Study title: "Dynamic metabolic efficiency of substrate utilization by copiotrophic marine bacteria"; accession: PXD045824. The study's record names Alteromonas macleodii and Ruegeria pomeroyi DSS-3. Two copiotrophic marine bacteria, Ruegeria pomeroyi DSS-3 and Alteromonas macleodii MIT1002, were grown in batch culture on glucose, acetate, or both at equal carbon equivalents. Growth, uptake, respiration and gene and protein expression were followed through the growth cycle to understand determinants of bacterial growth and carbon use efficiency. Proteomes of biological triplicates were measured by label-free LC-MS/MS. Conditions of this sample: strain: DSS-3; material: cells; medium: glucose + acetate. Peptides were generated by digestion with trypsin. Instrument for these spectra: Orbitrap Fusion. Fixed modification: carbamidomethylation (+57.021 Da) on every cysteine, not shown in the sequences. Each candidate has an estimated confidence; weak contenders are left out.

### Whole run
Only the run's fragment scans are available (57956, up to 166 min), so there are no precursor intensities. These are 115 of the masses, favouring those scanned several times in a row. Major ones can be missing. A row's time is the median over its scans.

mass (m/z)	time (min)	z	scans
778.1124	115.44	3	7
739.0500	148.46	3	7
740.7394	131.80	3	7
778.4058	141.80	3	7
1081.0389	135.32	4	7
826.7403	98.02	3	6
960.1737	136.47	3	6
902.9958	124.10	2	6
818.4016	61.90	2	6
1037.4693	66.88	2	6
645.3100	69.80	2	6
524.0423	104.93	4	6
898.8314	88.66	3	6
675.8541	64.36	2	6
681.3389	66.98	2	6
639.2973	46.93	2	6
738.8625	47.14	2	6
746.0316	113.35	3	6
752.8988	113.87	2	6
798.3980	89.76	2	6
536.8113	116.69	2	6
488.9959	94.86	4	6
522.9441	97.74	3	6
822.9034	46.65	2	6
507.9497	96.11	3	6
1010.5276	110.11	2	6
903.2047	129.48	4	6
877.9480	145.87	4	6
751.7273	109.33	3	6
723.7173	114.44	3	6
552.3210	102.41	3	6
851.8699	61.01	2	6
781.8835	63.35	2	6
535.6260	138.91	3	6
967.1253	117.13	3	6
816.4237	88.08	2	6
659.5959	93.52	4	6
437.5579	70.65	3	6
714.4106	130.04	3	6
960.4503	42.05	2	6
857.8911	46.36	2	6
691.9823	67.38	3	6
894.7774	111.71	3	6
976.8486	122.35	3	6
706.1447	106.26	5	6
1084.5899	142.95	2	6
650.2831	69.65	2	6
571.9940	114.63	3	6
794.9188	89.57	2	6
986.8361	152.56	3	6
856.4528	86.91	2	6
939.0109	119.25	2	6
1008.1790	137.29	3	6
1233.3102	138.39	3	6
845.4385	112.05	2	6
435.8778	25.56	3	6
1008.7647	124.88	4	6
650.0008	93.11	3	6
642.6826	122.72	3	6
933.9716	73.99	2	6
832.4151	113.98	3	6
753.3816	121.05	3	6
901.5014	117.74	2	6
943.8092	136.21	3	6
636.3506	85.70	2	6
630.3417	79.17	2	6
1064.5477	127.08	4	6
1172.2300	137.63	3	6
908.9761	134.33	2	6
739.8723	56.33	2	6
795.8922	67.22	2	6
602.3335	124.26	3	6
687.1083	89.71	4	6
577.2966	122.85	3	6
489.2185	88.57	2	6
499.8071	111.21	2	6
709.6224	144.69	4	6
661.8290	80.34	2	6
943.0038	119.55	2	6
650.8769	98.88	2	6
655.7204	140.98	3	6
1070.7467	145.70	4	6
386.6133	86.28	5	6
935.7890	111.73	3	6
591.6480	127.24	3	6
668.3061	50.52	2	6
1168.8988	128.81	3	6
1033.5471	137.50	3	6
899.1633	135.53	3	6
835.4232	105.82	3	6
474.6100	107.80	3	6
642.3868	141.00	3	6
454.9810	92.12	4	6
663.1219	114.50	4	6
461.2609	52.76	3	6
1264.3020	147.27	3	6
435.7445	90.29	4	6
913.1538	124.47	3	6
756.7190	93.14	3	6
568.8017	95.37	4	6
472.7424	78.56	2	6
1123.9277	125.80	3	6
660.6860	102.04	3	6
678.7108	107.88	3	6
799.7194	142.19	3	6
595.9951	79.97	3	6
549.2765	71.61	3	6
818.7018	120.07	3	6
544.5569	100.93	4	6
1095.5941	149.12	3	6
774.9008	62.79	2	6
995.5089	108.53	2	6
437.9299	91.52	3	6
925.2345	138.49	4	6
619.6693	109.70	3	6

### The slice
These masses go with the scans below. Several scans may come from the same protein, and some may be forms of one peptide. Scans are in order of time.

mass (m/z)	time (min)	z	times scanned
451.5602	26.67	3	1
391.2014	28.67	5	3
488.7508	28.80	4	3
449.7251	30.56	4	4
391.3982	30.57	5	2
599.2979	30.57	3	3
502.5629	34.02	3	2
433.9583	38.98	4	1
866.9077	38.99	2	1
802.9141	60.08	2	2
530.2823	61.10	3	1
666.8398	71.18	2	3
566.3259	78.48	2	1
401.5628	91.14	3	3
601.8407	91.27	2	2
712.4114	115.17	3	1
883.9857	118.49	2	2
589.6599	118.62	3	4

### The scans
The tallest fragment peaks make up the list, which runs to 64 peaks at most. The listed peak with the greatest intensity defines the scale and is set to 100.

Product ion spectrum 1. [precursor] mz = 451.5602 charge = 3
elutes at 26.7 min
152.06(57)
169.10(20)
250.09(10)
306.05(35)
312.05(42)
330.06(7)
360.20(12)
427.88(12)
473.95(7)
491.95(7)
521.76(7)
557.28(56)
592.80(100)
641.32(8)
Assignments: 360.20: y3, 521.76: y10^2+, 557.28: y11^2+, 592.80: y12^2+, 641.32: y13^2+, 427.88: y13^3+, 169.10: b2
Peptide: APAAARPEGGDNAR
Confidence: high
Source protein: Translation initiation factor IF-2 (infB, Q5LWL4)

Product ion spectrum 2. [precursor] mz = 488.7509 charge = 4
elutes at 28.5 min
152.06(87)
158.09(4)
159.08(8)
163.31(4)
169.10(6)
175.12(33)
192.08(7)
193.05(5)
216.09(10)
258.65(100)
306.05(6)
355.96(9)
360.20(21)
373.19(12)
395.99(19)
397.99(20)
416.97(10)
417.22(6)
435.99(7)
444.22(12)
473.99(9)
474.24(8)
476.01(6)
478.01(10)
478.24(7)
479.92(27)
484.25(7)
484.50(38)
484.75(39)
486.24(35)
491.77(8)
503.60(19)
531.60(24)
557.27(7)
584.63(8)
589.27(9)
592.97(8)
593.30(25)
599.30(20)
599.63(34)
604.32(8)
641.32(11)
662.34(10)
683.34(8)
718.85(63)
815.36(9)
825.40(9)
Assignments: 175.12: y1, 258.65: y4^2+, 373.19: y7^2+, 486.24: y9^2+, 479.92: y14^3+, 503.60: y15^3+, 416.97: y16^4+, 159.08: b2, 444.22: b4, 683.34: b7, 360.20: b11^3+, 604.32: b12^2+, 718.85: b15^2+, 593.30: b18^3+, 158.09: y1-17, 662.34: y13-17^2+, 484.25: precursor-18^4+, 484.50: precursor-17^4+, 169.10: int(AP), 417.22: y16^4+ isotope, 484.75: precursor-17^4+ isotope
Peptide: SAERAPAAARPEGGDNARR
Confidence: very high
Source protein: Translation initiation factor IF-2 (infB, Q5LWL4)

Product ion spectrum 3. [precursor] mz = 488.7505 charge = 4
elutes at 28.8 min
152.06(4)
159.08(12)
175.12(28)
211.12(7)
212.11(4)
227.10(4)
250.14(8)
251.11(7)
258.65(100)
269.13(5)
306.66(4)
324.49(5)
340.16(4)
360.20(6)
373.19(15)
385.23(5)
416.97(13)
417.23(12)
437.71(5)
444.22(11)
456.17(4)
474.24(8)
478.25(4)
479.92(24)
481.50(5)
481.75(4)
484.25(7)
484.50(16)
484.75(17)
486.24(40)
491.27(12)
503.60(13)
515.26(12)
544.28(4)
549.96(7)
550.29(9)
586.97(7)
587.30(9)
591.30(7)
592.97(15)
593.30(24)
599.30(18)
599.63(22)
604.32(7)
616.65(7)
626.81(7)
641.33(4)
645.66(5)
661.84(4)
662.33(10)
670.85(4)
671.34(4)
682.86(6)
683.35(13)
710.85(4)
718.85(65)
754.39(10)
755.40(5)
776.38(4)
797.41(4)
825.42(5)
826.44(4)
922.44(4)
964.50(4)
The same precursor as scan 2 and at about the same time. The peaks in common include scan 2's b18^3+, y1, y4^2+, y7^2+, y9^2+, y14^3+, y15^3+ and y16^4+.
Assignments: 175.12: y1, 258.65: y4^2+, 373.19: y7^2+, 437.71: y8^2+, 486.24: y9^2+, 324.49: y9^3+, 479.92: y14^3+, 503.60: y15^3+, 416.97: y16^4+, 159.08: b2, 444.22: b4, 515.26: b5, 306.66: b6^2+, 683.35: b7, 754.39: b8, 825.42: b9, 491.27: b10^2+, 360.20: b11^3+, 604.32: b12^2+, 718.85: b15^2+, 593.30: b18^3+, 385.23: y3-17, 250.14: y4-17^2+, 591.30: y11-17^2+, 626.81: y12-17^2+, 661.84: y13-18^2+, 662.33: y13-17^2+, 710.85: y14-17^2+, 964.50: b10-17, 484.25: precursor-18^4+, 484.50: precursor-17^4+, 227.10: int(PE), 456.17: int(PEGGD), 417.23: y16^4+ isotope, 484.75: precursor-17^4+ isotope
Peptide: SAERAPAAARPEGGDNARR
Confidence: very high
Source protein: Translation initiation factor IF-2 (infB, Q5LWL4)

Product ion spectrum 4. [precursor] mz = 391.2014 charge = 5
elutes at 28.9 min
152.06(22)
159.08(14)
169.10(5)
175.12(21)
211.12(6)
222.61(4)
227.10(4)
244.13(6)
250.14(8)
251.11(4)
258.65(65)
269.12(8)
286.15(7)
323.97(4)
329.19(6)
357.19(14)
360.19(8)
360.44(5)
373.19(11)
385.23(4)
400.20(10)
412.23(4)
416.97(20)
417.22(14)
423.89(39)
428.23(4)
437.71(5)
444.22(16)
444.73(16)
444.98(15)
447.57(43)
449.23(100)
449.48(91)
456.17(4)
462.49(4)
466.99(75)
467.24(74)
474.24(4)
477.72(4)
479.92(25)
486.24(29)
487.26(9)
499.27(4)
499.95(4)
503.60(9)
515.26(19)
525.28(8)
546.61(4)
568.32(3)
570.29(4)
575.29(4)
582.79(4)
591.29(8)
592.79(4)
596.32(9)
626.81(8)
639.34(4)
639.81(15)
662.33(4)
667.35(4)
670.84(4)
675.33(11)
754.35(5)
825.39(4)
Same neutral mass as scan 3, in a different charge state and at about the same time. Shared peaks include scan 3's b5, y1, y4^2+, y7^2+, y8^2+, y9^2+, y14^3+ and y15^3+.
Assignments: 175.12: y1, 258.65: y4^2+, 373.19: y7^2+, 437.71: y8^2+, 486.24: y9^2+, 400.20: y11^3+, 423.89: y12^3+, 670.84: y13^2+, 447.57: y13^3+, 479.92: y14^3+, 503.60: y15^3+, 159.08: b2, 444.22: b4, 222.61: b4^2+, 515.26: b5, 385.23: y3-17, 499.27: y4-17, 250.14: y4-17^2+, 477.72: y9-17^2+, 591.29: y11-17^2+, 626.81: y12-17^2+, 662.33: y13-17^2+, 487.26: a5, 357.19: int(AER), 428.23: int(AERA), 456.17: int(PEGGD)
Peptide: SAERAPAAARPEGGDNARR
Confidence: very high
Source protein: Translation initiation factor IF-2 (infB, Q5LWL4)

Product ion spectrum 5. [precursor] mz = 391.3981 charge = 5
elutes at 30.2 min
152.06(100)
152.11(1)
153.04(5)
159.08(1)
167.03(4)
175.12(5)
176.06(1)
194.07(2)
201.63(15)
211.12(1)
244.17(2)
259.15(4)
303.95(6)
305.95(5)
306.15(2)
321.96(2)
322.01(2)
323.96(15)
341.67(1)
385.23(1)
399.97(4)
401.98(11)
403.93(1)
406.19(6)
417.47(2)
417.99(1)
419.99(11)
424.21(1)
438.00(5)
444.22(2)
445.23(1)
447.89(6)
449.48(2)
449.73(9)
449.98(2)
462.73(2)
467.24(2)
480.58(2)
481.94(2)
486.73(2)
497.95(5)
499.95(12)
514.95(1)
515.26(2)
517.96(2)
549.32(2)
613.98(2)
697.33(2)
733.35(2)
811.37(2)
Against scan 2, this peptide measures about 0.98 Da heavier. Shared peaks include that scan's b2, b4 and y1. Moved by the same mass, divided by the ion's charge: that scan's y4^2+ to 259.15, y9^2+ to 486.73.
Assignments: 175.12: y1, 201.63: y3^2+, 259.15: y4^2+, 486.73: y9^2+, 424.21: y12^3+, 447.89: y13^3+, 159.08: b2, 444.22: b4, 515.26: b5, 385.23: y3-17
Peptide: SAERAPAAARPEGGDN[Deamidated]ARR
Confidence: high
Source protein: Translation initiation factor IF-2 (infB, Q5LWL4)

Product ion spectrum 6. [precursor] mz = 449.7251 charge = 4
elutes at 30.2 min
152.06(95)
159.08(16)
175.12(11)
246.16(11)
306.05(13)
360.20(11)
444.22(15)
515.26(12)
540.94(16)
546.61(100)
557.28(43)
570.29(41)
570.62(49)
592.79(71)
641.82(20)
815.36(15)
Relative to scan 4, this peptide measures about 156.10 Da lighter. Shared peaks include scan 4's b2, b4, b5 and y1. Shifted by that mass, divided by the ion's charge: scan 4's y13^2+ to 592.79 (y12^2+ here).
Assignments: 175.12: y1, 246.16: y2, 360.20: y3, 815.36: y8, 557.28: y11^2+, 592.79: y12^2+, 546.61: y16^3+, 570.29: y17^3+, 159.08: b2, 444.22: b4, 515.26: b5, 570.62: y17^3+ isotope
Peptide: SAERAPAAARPEGGDNAR
Confidence: very high
Source protein: Translation initiation factor IF-2 (infB, Q5LWL4)

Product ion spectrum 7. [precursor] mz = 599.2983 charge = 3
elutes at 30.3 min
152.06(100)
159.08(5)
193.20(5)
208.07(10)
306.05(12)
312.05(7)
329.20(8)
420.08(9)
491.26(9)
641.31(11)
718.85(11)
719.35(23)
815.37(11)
Against scan 3, the neutral mass is about 156.10 Da lighter. Shared peaks include that scan's b2, b10^2+ and b15^2+.
Assignments: 815.37: y8, 641.31: y13^2+, 159.08: b2, 491.26: b10^2+, 718.85: b15^2+
Peptide: SAERAPAAARPEGGDNAR
Confidence: low
Source protein: Translation initiation factor IF-2 (infB, Q5LWL4), if the peptide is right

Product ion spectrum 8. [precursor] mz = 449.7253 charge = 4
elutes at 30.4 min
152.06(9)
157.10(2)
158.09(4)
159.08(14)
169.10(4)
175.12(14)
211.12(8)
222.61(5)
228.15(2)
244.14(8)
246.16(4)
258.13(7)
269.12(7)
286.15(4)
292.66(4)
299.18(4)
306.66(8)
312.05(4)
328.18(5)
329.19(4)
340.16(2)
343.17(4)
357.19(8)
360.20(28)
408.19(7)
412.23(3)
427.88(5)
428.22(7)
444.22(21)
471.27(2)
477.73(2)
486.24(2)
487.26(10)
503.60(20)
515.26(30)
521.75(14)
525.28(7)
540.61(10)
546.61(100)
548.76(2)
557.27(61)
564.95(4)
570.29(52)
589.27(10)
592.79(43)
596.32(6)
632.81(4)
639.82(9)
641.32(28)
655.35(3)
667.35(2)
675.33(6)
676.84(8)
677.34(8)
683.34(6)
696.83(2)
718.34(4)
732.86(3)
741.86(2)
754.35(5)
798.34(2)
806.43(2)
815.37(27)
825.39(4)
The same precursor as scan 6 and at about the same time. Recurring here: that scan's y1, y2, y3, y8, y11^2+, y12^2+, y16^3+ and y17^3+.
Assignments: 175.12: y1, 246.16: y2, 360.20: y3, 589.27: y6, 815.37: y8, 408.19: y8^2+, 486.24: y9^2+, 521.75: y10^2+, 557.27: y11^2+, 592.79: y12^2+, 641.32: y13^2+, 427.88: y13^3+, 676.84: y14^2+, 503.60: y15^3+, 546.61: y16^3+, 570.29: y17^3+, 159.08: b2, 444.22: b4, 222.61: b4^2+, 515.26: b5, 258.13: b5^2+, 306.66: b6^2+, 683.34: b7, 158.09: y1-17, 228.15: y2-18, 343.17: y3-17, 798.34: y8-17, 477.73: y9-17^2+, 548.76: y11-17^2+, 487.26: a5, 655.35: a7, 169.10: int(AP), 286.15: int(ER), 299.18: int(AAR), 357.19: int(AER), 428.22: y13^3+ isotope, 677.34: y14^2+ isotope
Peptide: SAERAPAAARPEGGDNAR
Confidence: very high
Source protein: Translation initiation factor IF-2 (infB, Q5LWL4)

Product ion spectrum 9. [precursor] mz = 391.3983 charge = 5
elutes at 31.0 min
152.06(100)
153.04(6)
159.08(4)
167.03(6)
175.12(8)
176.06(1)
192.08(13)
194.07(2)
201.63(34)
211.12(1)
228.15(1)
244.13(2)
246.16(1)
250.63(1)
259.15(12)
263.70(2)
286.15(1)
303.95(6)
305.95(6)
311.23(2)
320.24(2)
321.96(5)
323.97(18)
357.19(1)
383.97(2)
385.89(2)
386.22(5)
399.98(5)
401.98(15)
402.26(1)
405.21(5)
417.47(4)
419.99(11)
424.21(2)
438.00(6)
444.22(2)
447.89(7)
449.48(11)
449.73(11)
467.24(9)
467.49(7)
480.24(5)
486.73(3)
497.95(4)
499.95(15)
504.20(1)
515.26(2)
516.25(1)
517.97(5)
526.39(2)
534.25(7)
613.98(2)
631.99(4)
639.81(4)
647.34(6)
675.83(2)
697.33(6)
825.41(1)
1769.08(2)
The same precursor as scan 5. The peaks in common include scan 5's b4, b5, y1, y3^2+, y4^2+, y9^2+, y12^3+ and y13^3+.
Assignments: 175.12: y1, 402.26: y3, 201.63: y3^2+, 259.15: y4^2+, 486.73: y9^2+, 424.21: y12^3+, 447.89: y13^3+, 480.24: y14^3+, 159.08: b2, 444.22: b4, 515.26: b5, 250.63: y4-17^2+, 357.19: int(AER)
Peptide: SAERAPAAARPEGGDN[Deamidated]ARR
Confidence: very high
Source protein: Translation initiation factor IF-2 (infB, Q5LWL4)

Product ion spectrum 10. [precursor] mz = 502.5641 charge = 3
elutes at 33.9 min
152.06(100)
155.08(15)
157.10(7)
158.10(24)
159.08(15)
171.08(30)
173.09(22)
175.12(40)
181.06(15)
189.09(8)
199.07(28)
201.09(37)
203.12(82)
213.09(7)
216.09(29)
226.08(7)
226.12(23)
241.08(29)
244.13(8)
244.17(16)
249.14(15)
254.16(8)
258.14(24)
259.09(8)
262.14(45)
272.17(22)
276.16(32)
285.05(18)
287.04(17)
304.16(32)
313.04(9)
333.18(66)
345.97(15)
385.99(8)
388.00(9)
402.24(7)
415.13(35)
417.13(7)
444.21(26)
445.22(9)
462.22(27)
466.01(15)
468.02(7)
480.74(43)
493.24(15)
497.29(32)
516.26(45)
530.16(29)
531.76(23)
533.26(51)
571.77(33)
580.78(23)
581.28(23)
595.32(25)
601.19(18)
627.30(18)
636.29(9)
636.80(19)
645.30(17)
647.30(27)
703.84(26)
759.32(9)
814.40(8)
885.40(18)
Assignments: 276.16: y2, 445.22: y7^2+, 480.74: y8^2+, 516.26: y9^2+, 580.78: y10^2+, 645.30: y11^2+, 258.14: y2-18, 571.77: y10-18^2+, 636.29: y11-18^2+, 199.07: b2-18, 189.09: a2, 581.28: y10^2+ isotope
Peptide: ESEEAAQREAEEK
Confidence: very high
Source protein: Translation initiation factor IF-2 (infB, Q5LWL4)

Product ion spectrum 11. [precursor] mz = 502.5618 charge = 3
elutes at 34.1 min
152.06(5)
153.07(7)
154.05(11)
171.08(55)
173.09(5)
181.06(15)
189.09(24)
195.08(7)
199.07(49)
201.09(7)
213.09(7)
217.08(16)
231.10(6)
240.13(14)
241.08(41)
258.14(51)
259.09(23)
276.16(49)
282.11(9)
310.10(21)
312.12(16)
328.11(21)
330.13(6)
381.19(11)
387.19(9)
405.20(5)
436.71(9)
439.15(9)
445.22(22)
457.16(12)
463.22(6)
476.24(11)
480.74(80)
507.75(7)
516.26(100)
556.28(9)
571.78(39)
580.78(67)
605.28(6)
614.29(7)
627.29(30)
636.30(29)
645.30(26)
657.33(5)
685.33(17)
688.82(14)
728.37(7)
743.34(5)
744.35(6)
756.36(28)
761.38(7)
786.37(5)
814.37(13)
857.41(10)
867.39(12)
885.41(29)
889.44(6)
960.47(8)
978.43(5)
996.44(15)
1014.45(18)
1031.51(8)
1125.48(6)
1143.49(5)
Same precursor as scan 10 and at about the same time. Recurring here: that scan's y2, y7^2+, y8^2+, y9^2+, y10^2+ and y11^2+.
Assignments: 276.16: y2, 405.20: y3, 476.24: y4, 605.28: y5, 761.38: y6, 381.19: y6^2+, 889.44: y7, 445.22: y7^2+, 960.47: y8, 480.74: y8^2+, 1031.51: y9, 516.26: y9^2+, 580.78: y10^2+, 645.30: y11^2+, 688.82: y12^2+, 217.08: b2, 258.14: y2-18, 387.19: y3-18, 744.35: y6-17, 436.71: y7-17^2+, 507.75: y9-17^2+, 571.78: y10-18^2+, 636.30: y11-18^2+, 199.07: b2-18, 328.11: b3-18, 457.16: b4-18, 189.09: a2, 173.09: int(EA-28), 201.09: int(EA), 231.10: int(EE-28), 241.08: int(EE-18), 259.09: int(EE), 312.12: int(EEA-18), 330.13: int(EEA)
Peptide: ESEEAAQREAEEK
Confidence: very high
Source protein: Translation initiation factor IF-2 (infB, Q5LWL4)

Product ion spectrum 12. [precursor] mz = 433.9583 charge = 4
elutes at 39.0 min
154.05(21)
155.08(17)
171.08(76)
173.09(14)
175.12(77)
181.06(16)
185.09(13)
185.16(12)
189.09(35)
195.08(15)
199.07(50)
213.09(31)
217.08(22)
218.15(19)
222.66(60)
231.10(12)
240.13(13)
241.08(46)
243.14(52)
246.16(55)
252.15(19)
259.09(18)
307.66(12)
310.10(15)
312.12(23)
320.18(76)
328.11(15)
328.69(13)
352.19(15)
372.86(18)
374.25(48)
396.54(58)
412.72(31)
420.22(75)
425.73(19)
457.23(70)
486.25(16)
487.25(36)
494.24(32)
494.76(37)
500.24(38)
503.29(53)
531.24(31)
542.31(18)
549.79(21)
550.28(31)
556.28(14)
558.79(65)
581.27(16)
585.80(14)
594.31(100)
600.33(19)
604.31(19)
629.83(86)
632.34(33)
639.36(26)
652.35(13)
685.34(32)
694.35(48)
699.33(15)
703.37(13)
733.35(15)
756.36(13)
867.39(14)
Against scan 10, the neutral mass is about 227.13 Da heavier. Moved by the same mass, divided by the ion's charge: scan 10's y2 to 503.29 (y4 here), y7^2+ to 558.79 (y9^2+ here), y8^2+ to 594.31 (y10^2+ here), y9^2+ to 629.83 (y11^2+ here), y10^2+ to 694.35 (y12^2+ here).
Assignments: 175.12: y1, 246.16: y2, 374.25: y3, 503.29: y4, 252.15: y4^2+, 632.34: y5, 703.37: y6, 494.76: y8^2+, 558.79: y9^2+, 372.86: y9^3+, 594.31: y10^2+, 396.54: y10^3+, 629.83: y11^2+, 420.22: y11^3+, 694.35: y12^2+, 217.08: b2, 243.14: y4-18^2+, 307.66: y5-18^2+, 486.25: y8-17^2+, 549.79: y9-18^2+, 550.28: y9-17^2+, 585.80: y10-17^2+, 685.34: y12-18^2+, 199.07: b2-18, 328.11: b3-18, 189.09: a2, 231.10: int(EE-28), 241.08: int(EE-18), 259.09: int(EE)
Peptide: ESEEAAQREAEEKAR
Confidence: very high
Source protein: Translation initiation factor IF-2 (infB, Q5LWL4)

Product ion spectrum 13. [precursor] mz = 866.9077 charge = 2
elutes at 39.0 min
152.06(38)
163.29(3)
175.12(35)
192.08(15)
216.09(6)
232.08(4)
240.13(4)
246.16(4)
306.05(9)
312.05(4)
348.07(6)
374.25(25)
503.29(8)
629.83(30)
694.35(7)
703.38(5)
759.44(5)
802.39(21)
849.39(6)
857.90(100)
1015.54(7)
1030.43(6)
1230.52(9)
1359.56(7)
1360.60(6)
Same neutral mass as scan 12, at another charge and at about the same time. The peaks in common include scan 12's y1, y2, y3, y4, y6, y11^2+ and y12^2+.
Assignments: 175.12: y1, 246.16: y2, 374.25: y3, 503.29: y4, 703.38: y6, 629.83: y11^2+, 694.35: y12^2+, 802.39: y14^2+, 1030.43: b9, 1230.52: b11, 1359.56: b12, 857.90: precursor-18^2+
Peptide: ESEEAAQREAEEKAR
Confidence: very high
Source protein: Translation initiation factor IF-2 (infB, Q5LWL4)

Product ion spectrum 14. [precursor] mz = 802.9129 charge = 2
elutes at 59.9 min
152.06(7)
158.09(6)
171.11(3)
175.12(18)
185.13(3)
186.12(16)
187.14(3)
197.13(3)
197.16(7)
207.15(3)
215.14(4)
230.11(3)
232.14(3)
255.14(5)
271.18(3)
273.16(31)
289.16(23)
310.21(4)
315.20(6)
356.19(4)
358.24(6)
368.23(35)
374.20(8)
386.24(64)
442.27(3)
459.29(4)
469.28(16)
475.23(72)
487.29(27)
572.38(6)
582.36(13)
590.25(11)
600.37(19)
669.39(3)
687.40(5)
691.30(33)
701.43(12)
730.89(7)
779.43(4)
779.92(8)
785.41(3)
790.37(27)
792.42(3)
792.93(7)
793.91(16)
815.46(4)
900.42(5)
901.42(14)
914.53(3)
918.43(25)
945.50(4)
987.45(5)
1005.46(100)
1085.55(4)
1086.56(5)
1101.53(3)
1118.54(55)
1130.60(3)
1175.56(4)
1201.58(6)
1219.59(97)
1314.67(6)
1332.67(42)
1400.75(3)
Assignments: 175.12: y1, 232.14: y2, 289.16: y3, 475.23: y5, 590.25: y6, 691.30: y7, 790.37: y8, 918.43: y9, 1005.46: y10, 1118.54: y11, 1219.59: y12, 1332.67: y13, 730.89: y14^2+, 273.16: b3, 386.24: b4, 487.29: b5, 600.37: b6, 687.40: b7, 815.46: b8, 914.53: b9, 1130.60: b11, 158.09: y1-17, 900.42: y9-18, 987.45: y10-18, 1201.58: y12-18, 1314.67: y13-18, 255.14: b3-18, 368.23: b4-18, 469.28: b5-18, 582.36: b6-18, 669.39: b7-18, 358.24: a4, 459.29: a5, 572.38: a6, 793.91: precursor-18^2+, 186.12: int(GK), 187.14: int(LT-28), 197.13: int(LT-18), 215.14: int(LT)
Peptide: SGKLTLSQVTDGEGGR
Confidence: very high
Source protein: Translation initiation factor IF-2 (infB, Q5LWL4)

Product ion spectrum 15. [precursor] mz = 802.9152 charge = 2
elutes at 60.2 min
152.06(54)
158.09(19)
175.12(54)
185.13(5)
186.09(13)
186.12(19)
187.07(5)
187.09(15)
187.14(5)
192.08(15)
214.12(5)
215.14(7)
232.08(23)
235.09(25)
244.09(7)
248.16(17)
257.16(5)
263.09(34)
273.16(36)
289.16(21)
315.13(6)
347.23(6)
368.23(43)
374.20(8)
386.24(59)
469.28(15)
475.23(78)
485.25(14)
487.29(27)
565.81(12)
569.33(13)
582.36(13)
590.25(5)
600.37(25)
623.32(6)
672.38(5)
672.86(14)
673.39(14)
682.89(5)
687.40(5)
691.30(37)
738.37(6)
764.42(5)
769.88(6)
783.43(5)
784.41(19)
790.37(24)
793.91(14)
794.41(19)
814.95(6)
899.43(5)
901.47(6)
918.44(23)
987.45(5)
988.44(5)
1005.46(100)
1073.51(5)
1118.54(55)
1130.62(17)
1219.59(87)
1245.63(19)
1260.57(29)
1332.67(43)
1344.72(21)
The same precursor as scan 14 and at about the same time. The peaks in common include that scan's y6, y7, y8, y9, y10, y11, y12 and y13.
Assignments: 175.12: y1, 289.16: y3, 475.23: y5, 590.25: y6, 691.30: y7, 790.37: y8, 918.44: y9, 1005.46: y10, 1118.54: y11, 1219.59: y12, 1332.67: y13, 273.16: b3, 386.24: b4, 487.29: b5, 600.37: b6, 687.40: b7, 158.09: y1-17, 987.45: y10-18, 368.23: b4-18, 469.28: b5-18, 582.36: b6-18, 793.91: precursor-18^2+, 794.41: precursor-17^2+, 186.12: int(GK), 187.07: int(GE), 187.14: int(LT-28), 215.14: int(LT), 244.09: int(GEG), 988.44: y10-18 isotope
Peptide: SGKLTLSQVTDGEGGR
Confidence: very high
Source protein: Translation initiation factor IF-2 (infB, Q5LWL4)

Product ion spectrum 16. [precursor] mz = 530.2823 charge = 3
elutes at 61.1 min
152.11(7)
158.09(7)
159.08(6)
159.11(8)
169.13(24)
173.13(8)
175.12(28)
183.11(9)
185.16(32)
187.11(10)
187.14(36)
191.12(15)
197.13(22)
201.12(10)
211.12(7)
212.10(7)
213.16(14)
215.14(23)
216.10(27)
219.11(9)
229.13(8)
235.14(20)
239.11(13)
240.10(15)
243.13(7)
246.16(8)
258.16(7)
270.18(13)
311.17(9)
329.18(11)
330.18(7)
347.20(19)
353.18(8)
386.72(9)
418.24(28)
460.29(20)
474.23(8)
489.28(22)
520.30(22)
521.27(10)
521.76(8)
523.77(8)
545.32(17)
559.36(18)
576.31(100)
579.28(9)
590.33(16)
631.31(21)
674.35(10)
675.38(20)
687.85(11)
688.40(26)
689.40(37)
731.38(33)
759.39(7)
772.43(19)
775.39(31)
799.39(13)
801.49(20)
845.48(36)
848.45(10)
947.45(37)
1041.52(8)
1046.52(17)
Assignments: 545.32: y5, 674.35: y6, 731.38: y7, 947.45: y9, 474.23: y9^2+, 1046.52: y10, 523.77: y10^2+, 631.31: y12^2+, 687.85: y13^2+, 215.14: b2, 579.28: y11-17^2+, 197.13: b2-18, 187.14: a2, 311.17: int(LSQ-18), 329.18: int(LSQ)
Peptide: LTLSQVTDGEGGRQK
Confidence: very high
Source protein: Translation initiation factor IF-2 (infB, Q5LWL4)
Apparently also in the isolation window: VSLQTSGGSPVSAATAR (3+), giving 175.12: y1, 187.11: b2, 246.16: y2, 347.20: y3, 418.24: y4, 489.28: y5, 576.31: y6, 675.38: y7, 772.43: y8

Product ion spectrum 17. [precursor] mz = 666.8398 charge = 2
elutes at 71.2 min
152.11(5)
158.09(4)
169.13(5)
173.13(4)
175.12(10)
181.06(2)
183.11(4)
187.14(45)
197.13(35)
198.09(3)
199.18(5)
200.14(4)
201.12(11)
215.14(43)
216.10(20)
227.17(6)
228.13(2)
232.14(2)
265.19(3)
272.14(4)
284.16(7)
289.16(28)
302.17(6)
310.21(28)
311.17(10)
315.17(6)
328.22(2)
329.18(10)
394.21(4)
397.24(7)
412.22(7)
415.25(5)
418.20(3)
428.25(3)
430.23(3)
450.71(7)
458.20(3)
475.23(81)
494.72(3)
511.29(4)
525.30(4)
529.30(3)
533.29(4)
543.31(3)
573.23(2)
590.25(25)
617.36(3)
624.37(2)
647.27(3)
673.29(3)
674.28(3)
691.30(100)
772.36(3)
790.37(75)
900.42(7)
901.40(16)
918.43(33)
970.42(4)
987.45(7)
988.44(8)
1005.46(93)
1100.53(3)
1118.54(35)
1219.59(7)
Relative to scan 16, this peptide measures about 256.16 Da lighter. Recurring here: that scan's b2. Shifted by that mass: scan 16's y5 to 289.16 (y3 here), y7 to 475.23 (y5 here), y9 to 691.30 (y7 here), y10 to 790.37 (y8 here).
Assignments: 175.12: y1, 232.14: y2, 289.16: y3, 418.20: y4, 475.23: y5, 590.25: y6, 691.30: y7, 790.37: y8, 918.43: y9, 1005.46: y10, 1118.54: y11, 1219.59: y12, 215.14: b2, 328.22: b3, 415.25: b4, 543.31: b5, 158.09: y1-17, 272.14: y3-17, 458.20: y5-17, 573.23: y6-17, 673.29: y7-18, 674.28: y7-17, 772.36: y8-18, 900.42: y9-18, 901.40: y9-17, 450.71: y9-18^2+, 987.45: y10-18, 988.44: y10-17, 494.72: y10-17^2+, 1100.53: y11-18, 197.13: b2-18, 310.21: b3-18, 397.24: b4-18, 525.30: b5-18, 624.37: b6-18, 187.14: a2, 173.13: int(LS-28), 183.11: int(LS-18), 198.09: int(SQ-18), 200.14: int(QV-28), 201.12: int(LS), 216.10: int(SQ), 228.13: int(QV), 284.16: int(TLS-18), 302.17: int(TLS), 311.17: int(LSQ-18), 315.17: int(SQV), 329.18: int(LSQ), 428.25: int(LSQV), 430.23: int(TLSQ)
Peptide: LTLSQVTDGEGGR
Confidence: very high
Source protein: Translation initiation factor IF-2 (infB, Q5LWL4)

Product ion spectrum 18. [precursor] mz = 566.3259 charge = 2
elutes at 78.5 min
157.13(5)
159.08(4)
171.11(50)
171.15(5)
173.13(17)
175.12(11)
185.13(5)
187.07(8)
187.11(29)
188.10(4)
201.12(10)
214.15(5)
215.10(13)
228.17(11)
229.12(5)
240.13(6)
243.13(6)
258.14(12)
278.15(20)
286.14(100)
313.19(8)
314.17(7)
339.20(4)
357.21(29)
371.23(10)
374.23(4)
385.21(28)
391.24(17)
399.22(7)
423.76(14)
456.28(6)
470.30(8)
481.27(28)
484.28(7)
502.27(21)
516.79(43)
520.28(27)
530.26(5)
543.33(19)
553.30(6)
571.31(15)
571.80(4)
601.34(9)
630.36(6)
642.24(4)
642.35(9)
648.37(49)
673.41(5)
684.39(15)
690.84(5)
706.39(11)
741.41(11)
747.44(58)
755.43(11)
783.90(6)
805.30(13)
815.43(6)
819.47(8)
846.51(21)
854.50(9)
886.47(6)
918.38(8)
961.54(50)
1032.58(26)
Assignments: 278.15: y2, 391.24: y3, 520.28: y4, 648.37: y5, 747.44: y6, 374.23: y6^2+, 846.51: y7, 423.76: y7^2+, 961.54: y8, 481.27: y8^2+, 1032.58: y9, 516.79: y9^2+, 171.11: b2, 286.14: b3, 385.21: b4, 484.28: b5, 741.41: b7, 854.50: b8, 502.27: y4-18, 630.36: y5-18, 258.14: a3, 357.21: a4, 456.28: a5, 159.08: int(AD-28), 187.07: int(AD), 187.11: int(DV-28), 215.10: int(DV), 228.17: int(VK), 243.13: int(EL), 314.17: int(DVV), 371.23: int(KEL), 470.30: int(VKEL)
Peptide: VADVVKELMK
Confidence: very high
Source protein: Translation initiation factor IF-2 (infB, Q5LWL4)

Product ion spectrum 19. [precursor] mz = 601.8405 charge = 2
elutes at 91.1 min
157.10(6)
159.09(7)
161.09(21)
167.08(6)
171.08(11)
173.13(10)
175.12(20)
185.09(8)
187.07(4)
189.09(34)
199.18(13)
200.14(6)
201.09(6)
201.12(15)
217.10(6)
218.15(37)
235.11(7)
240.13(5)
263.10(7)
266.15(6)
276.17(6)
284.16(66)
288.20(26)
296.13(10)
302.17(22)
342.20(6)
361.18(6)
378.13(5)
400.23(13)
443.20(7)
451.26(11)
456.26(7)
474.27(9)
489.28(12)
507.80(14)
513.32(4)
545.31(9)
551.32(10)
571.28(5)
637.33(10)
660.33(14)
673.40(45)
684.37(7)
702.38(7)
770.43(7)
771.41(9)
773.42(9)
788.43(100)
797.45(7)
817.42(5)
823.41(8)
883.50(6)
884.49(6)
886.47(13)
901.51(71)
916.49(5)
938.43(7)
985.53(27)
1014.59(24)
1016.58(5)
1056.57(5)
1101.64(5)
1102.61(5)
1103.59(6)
Assignments: 218.15: y2, 489.28: y4, 673.40: y6, 788.43: y7, 901.51: y8, 451.26: y8^2+, 1014.59: y9, 507.80: y9^2+, 1101.64: y10, 551.32: y10^2+, 189.09: b2, 302.17: b3, 985.53: b9, 1056.57: b10, 200.14: y2-18, 201.12: y2-17, 883.50: y8-18, 171.08: b2-18, 284.16: b3-18, 161.09: a2, 187.07: int(DA), 342.20: int(LLD), 456.26: int(DAIR)
Peptide: TSLLDAIRDAK
Confidence: very high
Source protein: Translation initiation factor IF-2 (infB, Q5LWL4)
Apparently also in the isolation window: ASHFPFTEPSAEVDIR (3+), giving 175.12: y1, 288.20: y2, 296.13: b3, 443.20: b4, 702.38: y6, 886.47: y8

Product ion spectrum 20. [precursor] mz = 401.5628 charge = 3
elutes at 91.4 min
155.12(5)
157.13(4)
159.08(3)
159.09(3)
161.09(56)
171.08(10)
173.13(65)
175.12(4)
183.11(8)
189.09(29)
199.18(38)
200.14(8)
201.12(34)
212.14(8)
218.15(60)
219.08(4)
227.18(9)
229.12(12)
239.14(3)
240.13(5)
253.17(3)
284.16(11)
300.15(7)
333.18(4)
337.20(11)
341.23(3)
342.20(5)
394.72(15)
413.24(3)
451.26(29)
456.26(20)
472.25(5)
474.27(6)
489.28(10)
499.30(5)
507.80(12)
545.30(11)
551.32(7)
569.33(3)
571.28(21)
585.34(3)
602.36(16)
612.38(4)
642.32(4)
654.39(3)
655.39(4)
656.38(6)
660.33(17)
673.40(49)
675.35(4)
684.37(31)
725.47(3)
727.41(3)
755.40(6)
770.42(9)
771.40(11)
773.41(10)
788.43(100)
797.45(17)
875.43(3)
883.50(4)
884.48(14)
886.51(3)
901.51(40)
Same neutral mass as scan 19, in a different charge state and at about the same time. Recurring here: scan 19's y2, y4, y6, y7, y8, y8^2+, y9^2+ and y10^2+.
Assignments: 218.15: y2, 333.18: y3, 489.28: y4, 602.36: y5, 673.40: y6, 337.20: y6^2+, 788.43: y7, 394.72: y7^2+, 901.51: y8, 451.26: y8^2+, 507.80: y9^2+, 551.32: y10^2+, 189.09: b2, 200.14: y2-18, 201.12: y2-17, 472.25: y4-17, 585.34: y5-17, 655.39: y6-18, 656.38: y6-17, 770.42: y7-18, 771.40: y7-17, 883.50: y8-18, 884.48: y8-17, 171.08: b2-18, 284.16: b3-18, 161.09: a2, 199.18: int(LL-28), 227.18: int(LL), 229.12: int(LD), 300.15: int(LDA), 341.23: int(AIR), 342.20: int(LLD), 413.24: int(LLDA), 456.26: int(DAIR)
Peptide: TSLLDAIRDAK
Confidence: very high
Source protein: Translation initiation factor IF-2 (infB, Q5LWL4)

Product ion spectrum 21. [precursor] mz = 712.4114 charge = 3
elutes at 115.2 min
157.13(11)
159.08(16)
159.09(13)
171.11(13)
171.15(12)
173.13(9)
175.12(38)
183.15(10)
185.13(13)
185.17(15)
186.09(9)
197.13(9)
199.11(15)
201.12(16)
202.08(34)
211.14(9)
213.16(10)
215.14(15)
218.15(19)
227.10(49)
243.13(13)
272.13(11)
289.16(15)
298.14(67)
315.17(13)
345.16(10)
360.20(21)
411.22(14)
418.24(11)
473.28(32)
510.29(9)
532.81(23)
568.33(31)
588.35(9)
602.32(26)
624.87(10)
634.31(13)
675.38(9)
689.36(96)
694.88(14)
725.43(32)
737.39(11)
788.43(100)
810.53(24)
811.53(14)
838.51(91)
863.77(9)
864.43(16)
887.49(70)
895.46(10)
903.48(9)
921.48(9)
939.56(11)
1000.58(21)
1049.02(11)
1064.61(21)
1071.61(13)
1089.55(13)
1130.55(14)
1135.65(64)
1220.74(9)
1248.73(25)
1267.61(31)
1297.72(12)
Assignments: 175.12: y1, 289.16: y2, 360.20: y3, 473.28: y4, 602.32: y5, 689.36: y6, 788.43: y7, 887.49: y8, 1000.58: y9, 1071.61: y10, 213.16: b2, 725.43: b6, 838.51: b7, 1064.61: b9, 532.81: b9^2+, 1135.65: b10, 568.33: b10^2+, 1248.73: b11, 624.87: b11^2+, 272.13: y2-17, 185.17: a2, 1220.74: a11, 157.13: int(AI-28), 183.15: int(LP-28), 185.13: int(AI), 186.09: int(AN), 199.11: int(PE-28), 211.14: int(LP), 215.14: int(EL-28), 227.10: int(PE), 243.13: int(EL), 298.14: int(PEA), 411.22: int(LPEA), 510.29: int(PEAIV)
Peptide: VIREVQLPEAIVVSELANR
Confidence: very high
Source protein: Translation initiation factor IF-2 (infB, Q5LWL4)

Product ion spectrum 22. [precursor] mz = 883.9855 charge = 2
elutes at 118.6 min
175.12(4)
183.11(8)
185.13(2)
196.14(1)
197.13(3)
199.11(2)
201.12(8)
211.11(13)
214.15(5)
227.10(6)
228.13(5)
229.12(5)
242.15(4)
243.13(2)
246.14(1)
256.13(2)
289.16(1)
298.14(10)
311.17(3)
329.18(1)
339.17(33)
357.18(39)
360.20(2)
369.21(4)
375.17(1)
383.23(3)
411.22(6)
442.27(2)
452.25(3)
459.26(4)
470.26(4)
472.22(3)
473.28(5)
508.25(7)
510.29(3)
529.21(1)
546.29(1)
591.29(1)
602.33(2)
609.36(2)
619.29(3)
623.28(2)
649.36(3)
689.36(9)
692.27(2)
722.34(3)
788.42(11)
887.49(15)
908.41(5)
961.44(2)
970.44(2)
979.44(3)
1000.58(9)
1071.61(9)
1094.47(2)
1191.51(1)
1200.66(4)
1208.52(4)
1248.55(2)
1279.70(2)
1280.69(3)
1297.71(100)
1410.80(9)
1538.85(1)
Relative to scan 21, the neutral mass is about 368.26 Da lighter. Recurring here: scan 21's y3, y4, y5, y6, y7, y8, y9 and y10. Shifted by that mass: that scan's b6 to 357.18 (b3 here), b7 to 470.26 (b4 here).
Assignments: 175.12: y1, 289.16: y2, 360.20: y3, 473.28: y4, 602.33: y5, 689.36: y6, 788.42: y7, 887.49: y8, 1000.58: y9, 1071.61: y10, 1200.66: y11, 1297.71: y12, 649.36: y12^2+, 1410.80: y13, 1538.85: y14, 229.12: b2, 357.18: b3, 470.26: b4, 1279.70: y12-18, 1280.69: y12-17, 211.11: b2-18, 339.17: b3-18, 452.25: b4-18, 201.12: a2, 329.18: a3, 442.27: a4, 185.13: int(AI), 199.11: int(PE-28), 214.15: int(QL-28), 227.10: int(PE), 228.13: int(VQ), 242.15: int(QL), 243.13: int(EL), 298.14: int(PEA), 411.22: int(LPEA), 510.29: int(PEAIV), 609.36: int(PEAIVV)
Peptide: EVQLPEAIVVSELANR
Confidence: very high
Source protein: Translation initiation factor IF-2 (infB, Q5LWL4)
Apparently also in the isolation window: MGTEGAYPPYNFINDAGEVDGFER (3+), giving 508.25: y4, 623.28: y5, 722.34: y6, 908.41: y8, 979.44: y9, 1094.47: y10, 1208.52: y11

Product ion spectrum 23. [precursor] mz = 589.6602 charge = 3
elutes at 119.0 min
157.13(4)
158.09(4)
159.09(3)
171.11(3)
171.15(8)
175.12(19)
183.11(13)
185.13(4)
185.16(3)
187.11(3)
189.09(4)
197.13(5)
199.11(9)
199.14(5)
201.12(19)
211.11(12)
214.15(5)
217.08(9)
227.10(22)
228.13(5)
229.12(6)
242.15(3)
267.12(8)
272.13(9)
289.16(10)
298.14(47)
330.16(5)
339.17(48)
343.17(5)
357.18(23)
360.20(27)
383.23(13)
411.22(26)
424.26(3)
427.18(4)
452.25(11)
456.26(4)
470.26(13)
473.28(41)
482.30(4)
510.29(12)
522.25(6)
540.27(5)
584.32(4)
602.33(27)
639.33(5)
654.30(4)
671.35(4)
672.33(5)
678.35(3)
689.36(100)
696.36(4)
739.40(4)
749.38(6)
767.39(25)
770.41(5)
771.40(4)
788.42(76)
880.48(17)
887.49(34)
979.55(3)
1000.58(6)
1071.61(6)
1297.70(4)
The same neutral mass as scan 22, in a different charge state and at about the same time. Recurring here: that scan's y4, y5, y6, y7, y8, y9, y10 and y12.
Assignments: 175.12: y1, 289.16: y2, 360.20: y3, 473.28: y4, 602.33: y5, 689.36: y6, 788.42: y7, 887.49: y8, 1000.58: y9, 1071.61: y10, 1297.70: y12, 229.12: b2, 357.18: b3, 470.26: b4, 696.36: b6, 767.39: b7, 880.48: b8, 979.55: b9, 158.09: y1-17, 272.13: y2-17, 343.17: y3-17, 456.26: y4-17, 584.32: y5-18, 671.35: y6-18, 672.33: y6-17, 770.41: y7-18, 771.40: y7-17, 211.11: b2-18, 339.17: b3-18, 452.25: b4-18, 678.35: b6-18, 749.38: b7-18, 201.12: a2, 739.40: a7, 157.13: int(AI-28), 171.15: int(VV-28), 185.13: int(AI), 187.11: int(VS), 189.09: int(SE-28), 199.11: int(PE-28), 199.14: int(VV), 214.15: int(QL-28), 217.08: int(SE), 227.10: int(PE), 228.13: int(VQ), 242.15: int(QL), 298.14: int(PEA), 330.16: int(SEL), 411.22: int(LPEA), 510.29: int(PEAIV)
Peptide: EVQLPEAIVVSELANR
Confidence: very high
Source protein: Translation initiation factor IF-2 (infB, Q5LWL4)

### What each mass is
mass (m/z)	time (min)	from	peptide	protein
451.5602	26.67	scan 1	APAAARPEGGDNAR	infB
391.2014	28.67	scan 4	SAERAPAAARPEGGDNARR	infB
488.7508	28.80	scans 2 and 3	SAERAPAAARPEGGDNARR	infB
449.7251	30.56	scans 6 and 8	SAERAPAAARPEGGDNAR	infB
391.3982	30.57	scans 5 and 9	SAERAPAAARPEGGDN[Deamidated]ARR	infB
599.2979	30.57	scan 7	SAERAPAAARPEGGDNAR (uncertain)	infB, if the peptide is right
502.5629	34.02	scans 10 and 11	ESEEAAQREAEEK	infB
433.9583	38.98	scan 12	ESEEAAQREAEEKAR	infB
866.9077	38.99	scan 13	ESEEAAQREAEEKAR	infB
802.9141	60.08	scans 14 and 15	SGKLTLSQVTDGEGGR	infB
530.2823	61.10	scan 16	LTLSQVTDGEGGRQK	infB
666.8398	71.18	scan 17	LTLSQVTDGEGGR	infB
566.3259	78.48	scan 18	VADVVKELMK	infB
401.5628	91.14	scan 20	TSLLDAIRDAK	infB
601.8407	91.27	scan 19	TSLLDAIRDAK	infB
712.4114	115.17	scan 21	VIREVQLPEAIVVSELANR	infB
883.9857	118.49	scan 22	EVQLPEAIVVSELANR	infB
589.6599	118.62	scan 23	EVQLPEAIVVSELANR	infB

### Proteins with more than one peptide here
- Scans 1, 2, 3, 4, 5, 6, 8, 9, 10, 11, 12, 13, 14, 15, 16, 17, 18, 19, 20, 21, 22 and 23: 12 peptides of Translation initiation factor IF-2 (infB, Q5LWL4). These scans cover residues 88-102, 164-182, 206-223, 249-267, 272-281 and 348-358 of its 835 residues. Scan 7 may belong here too.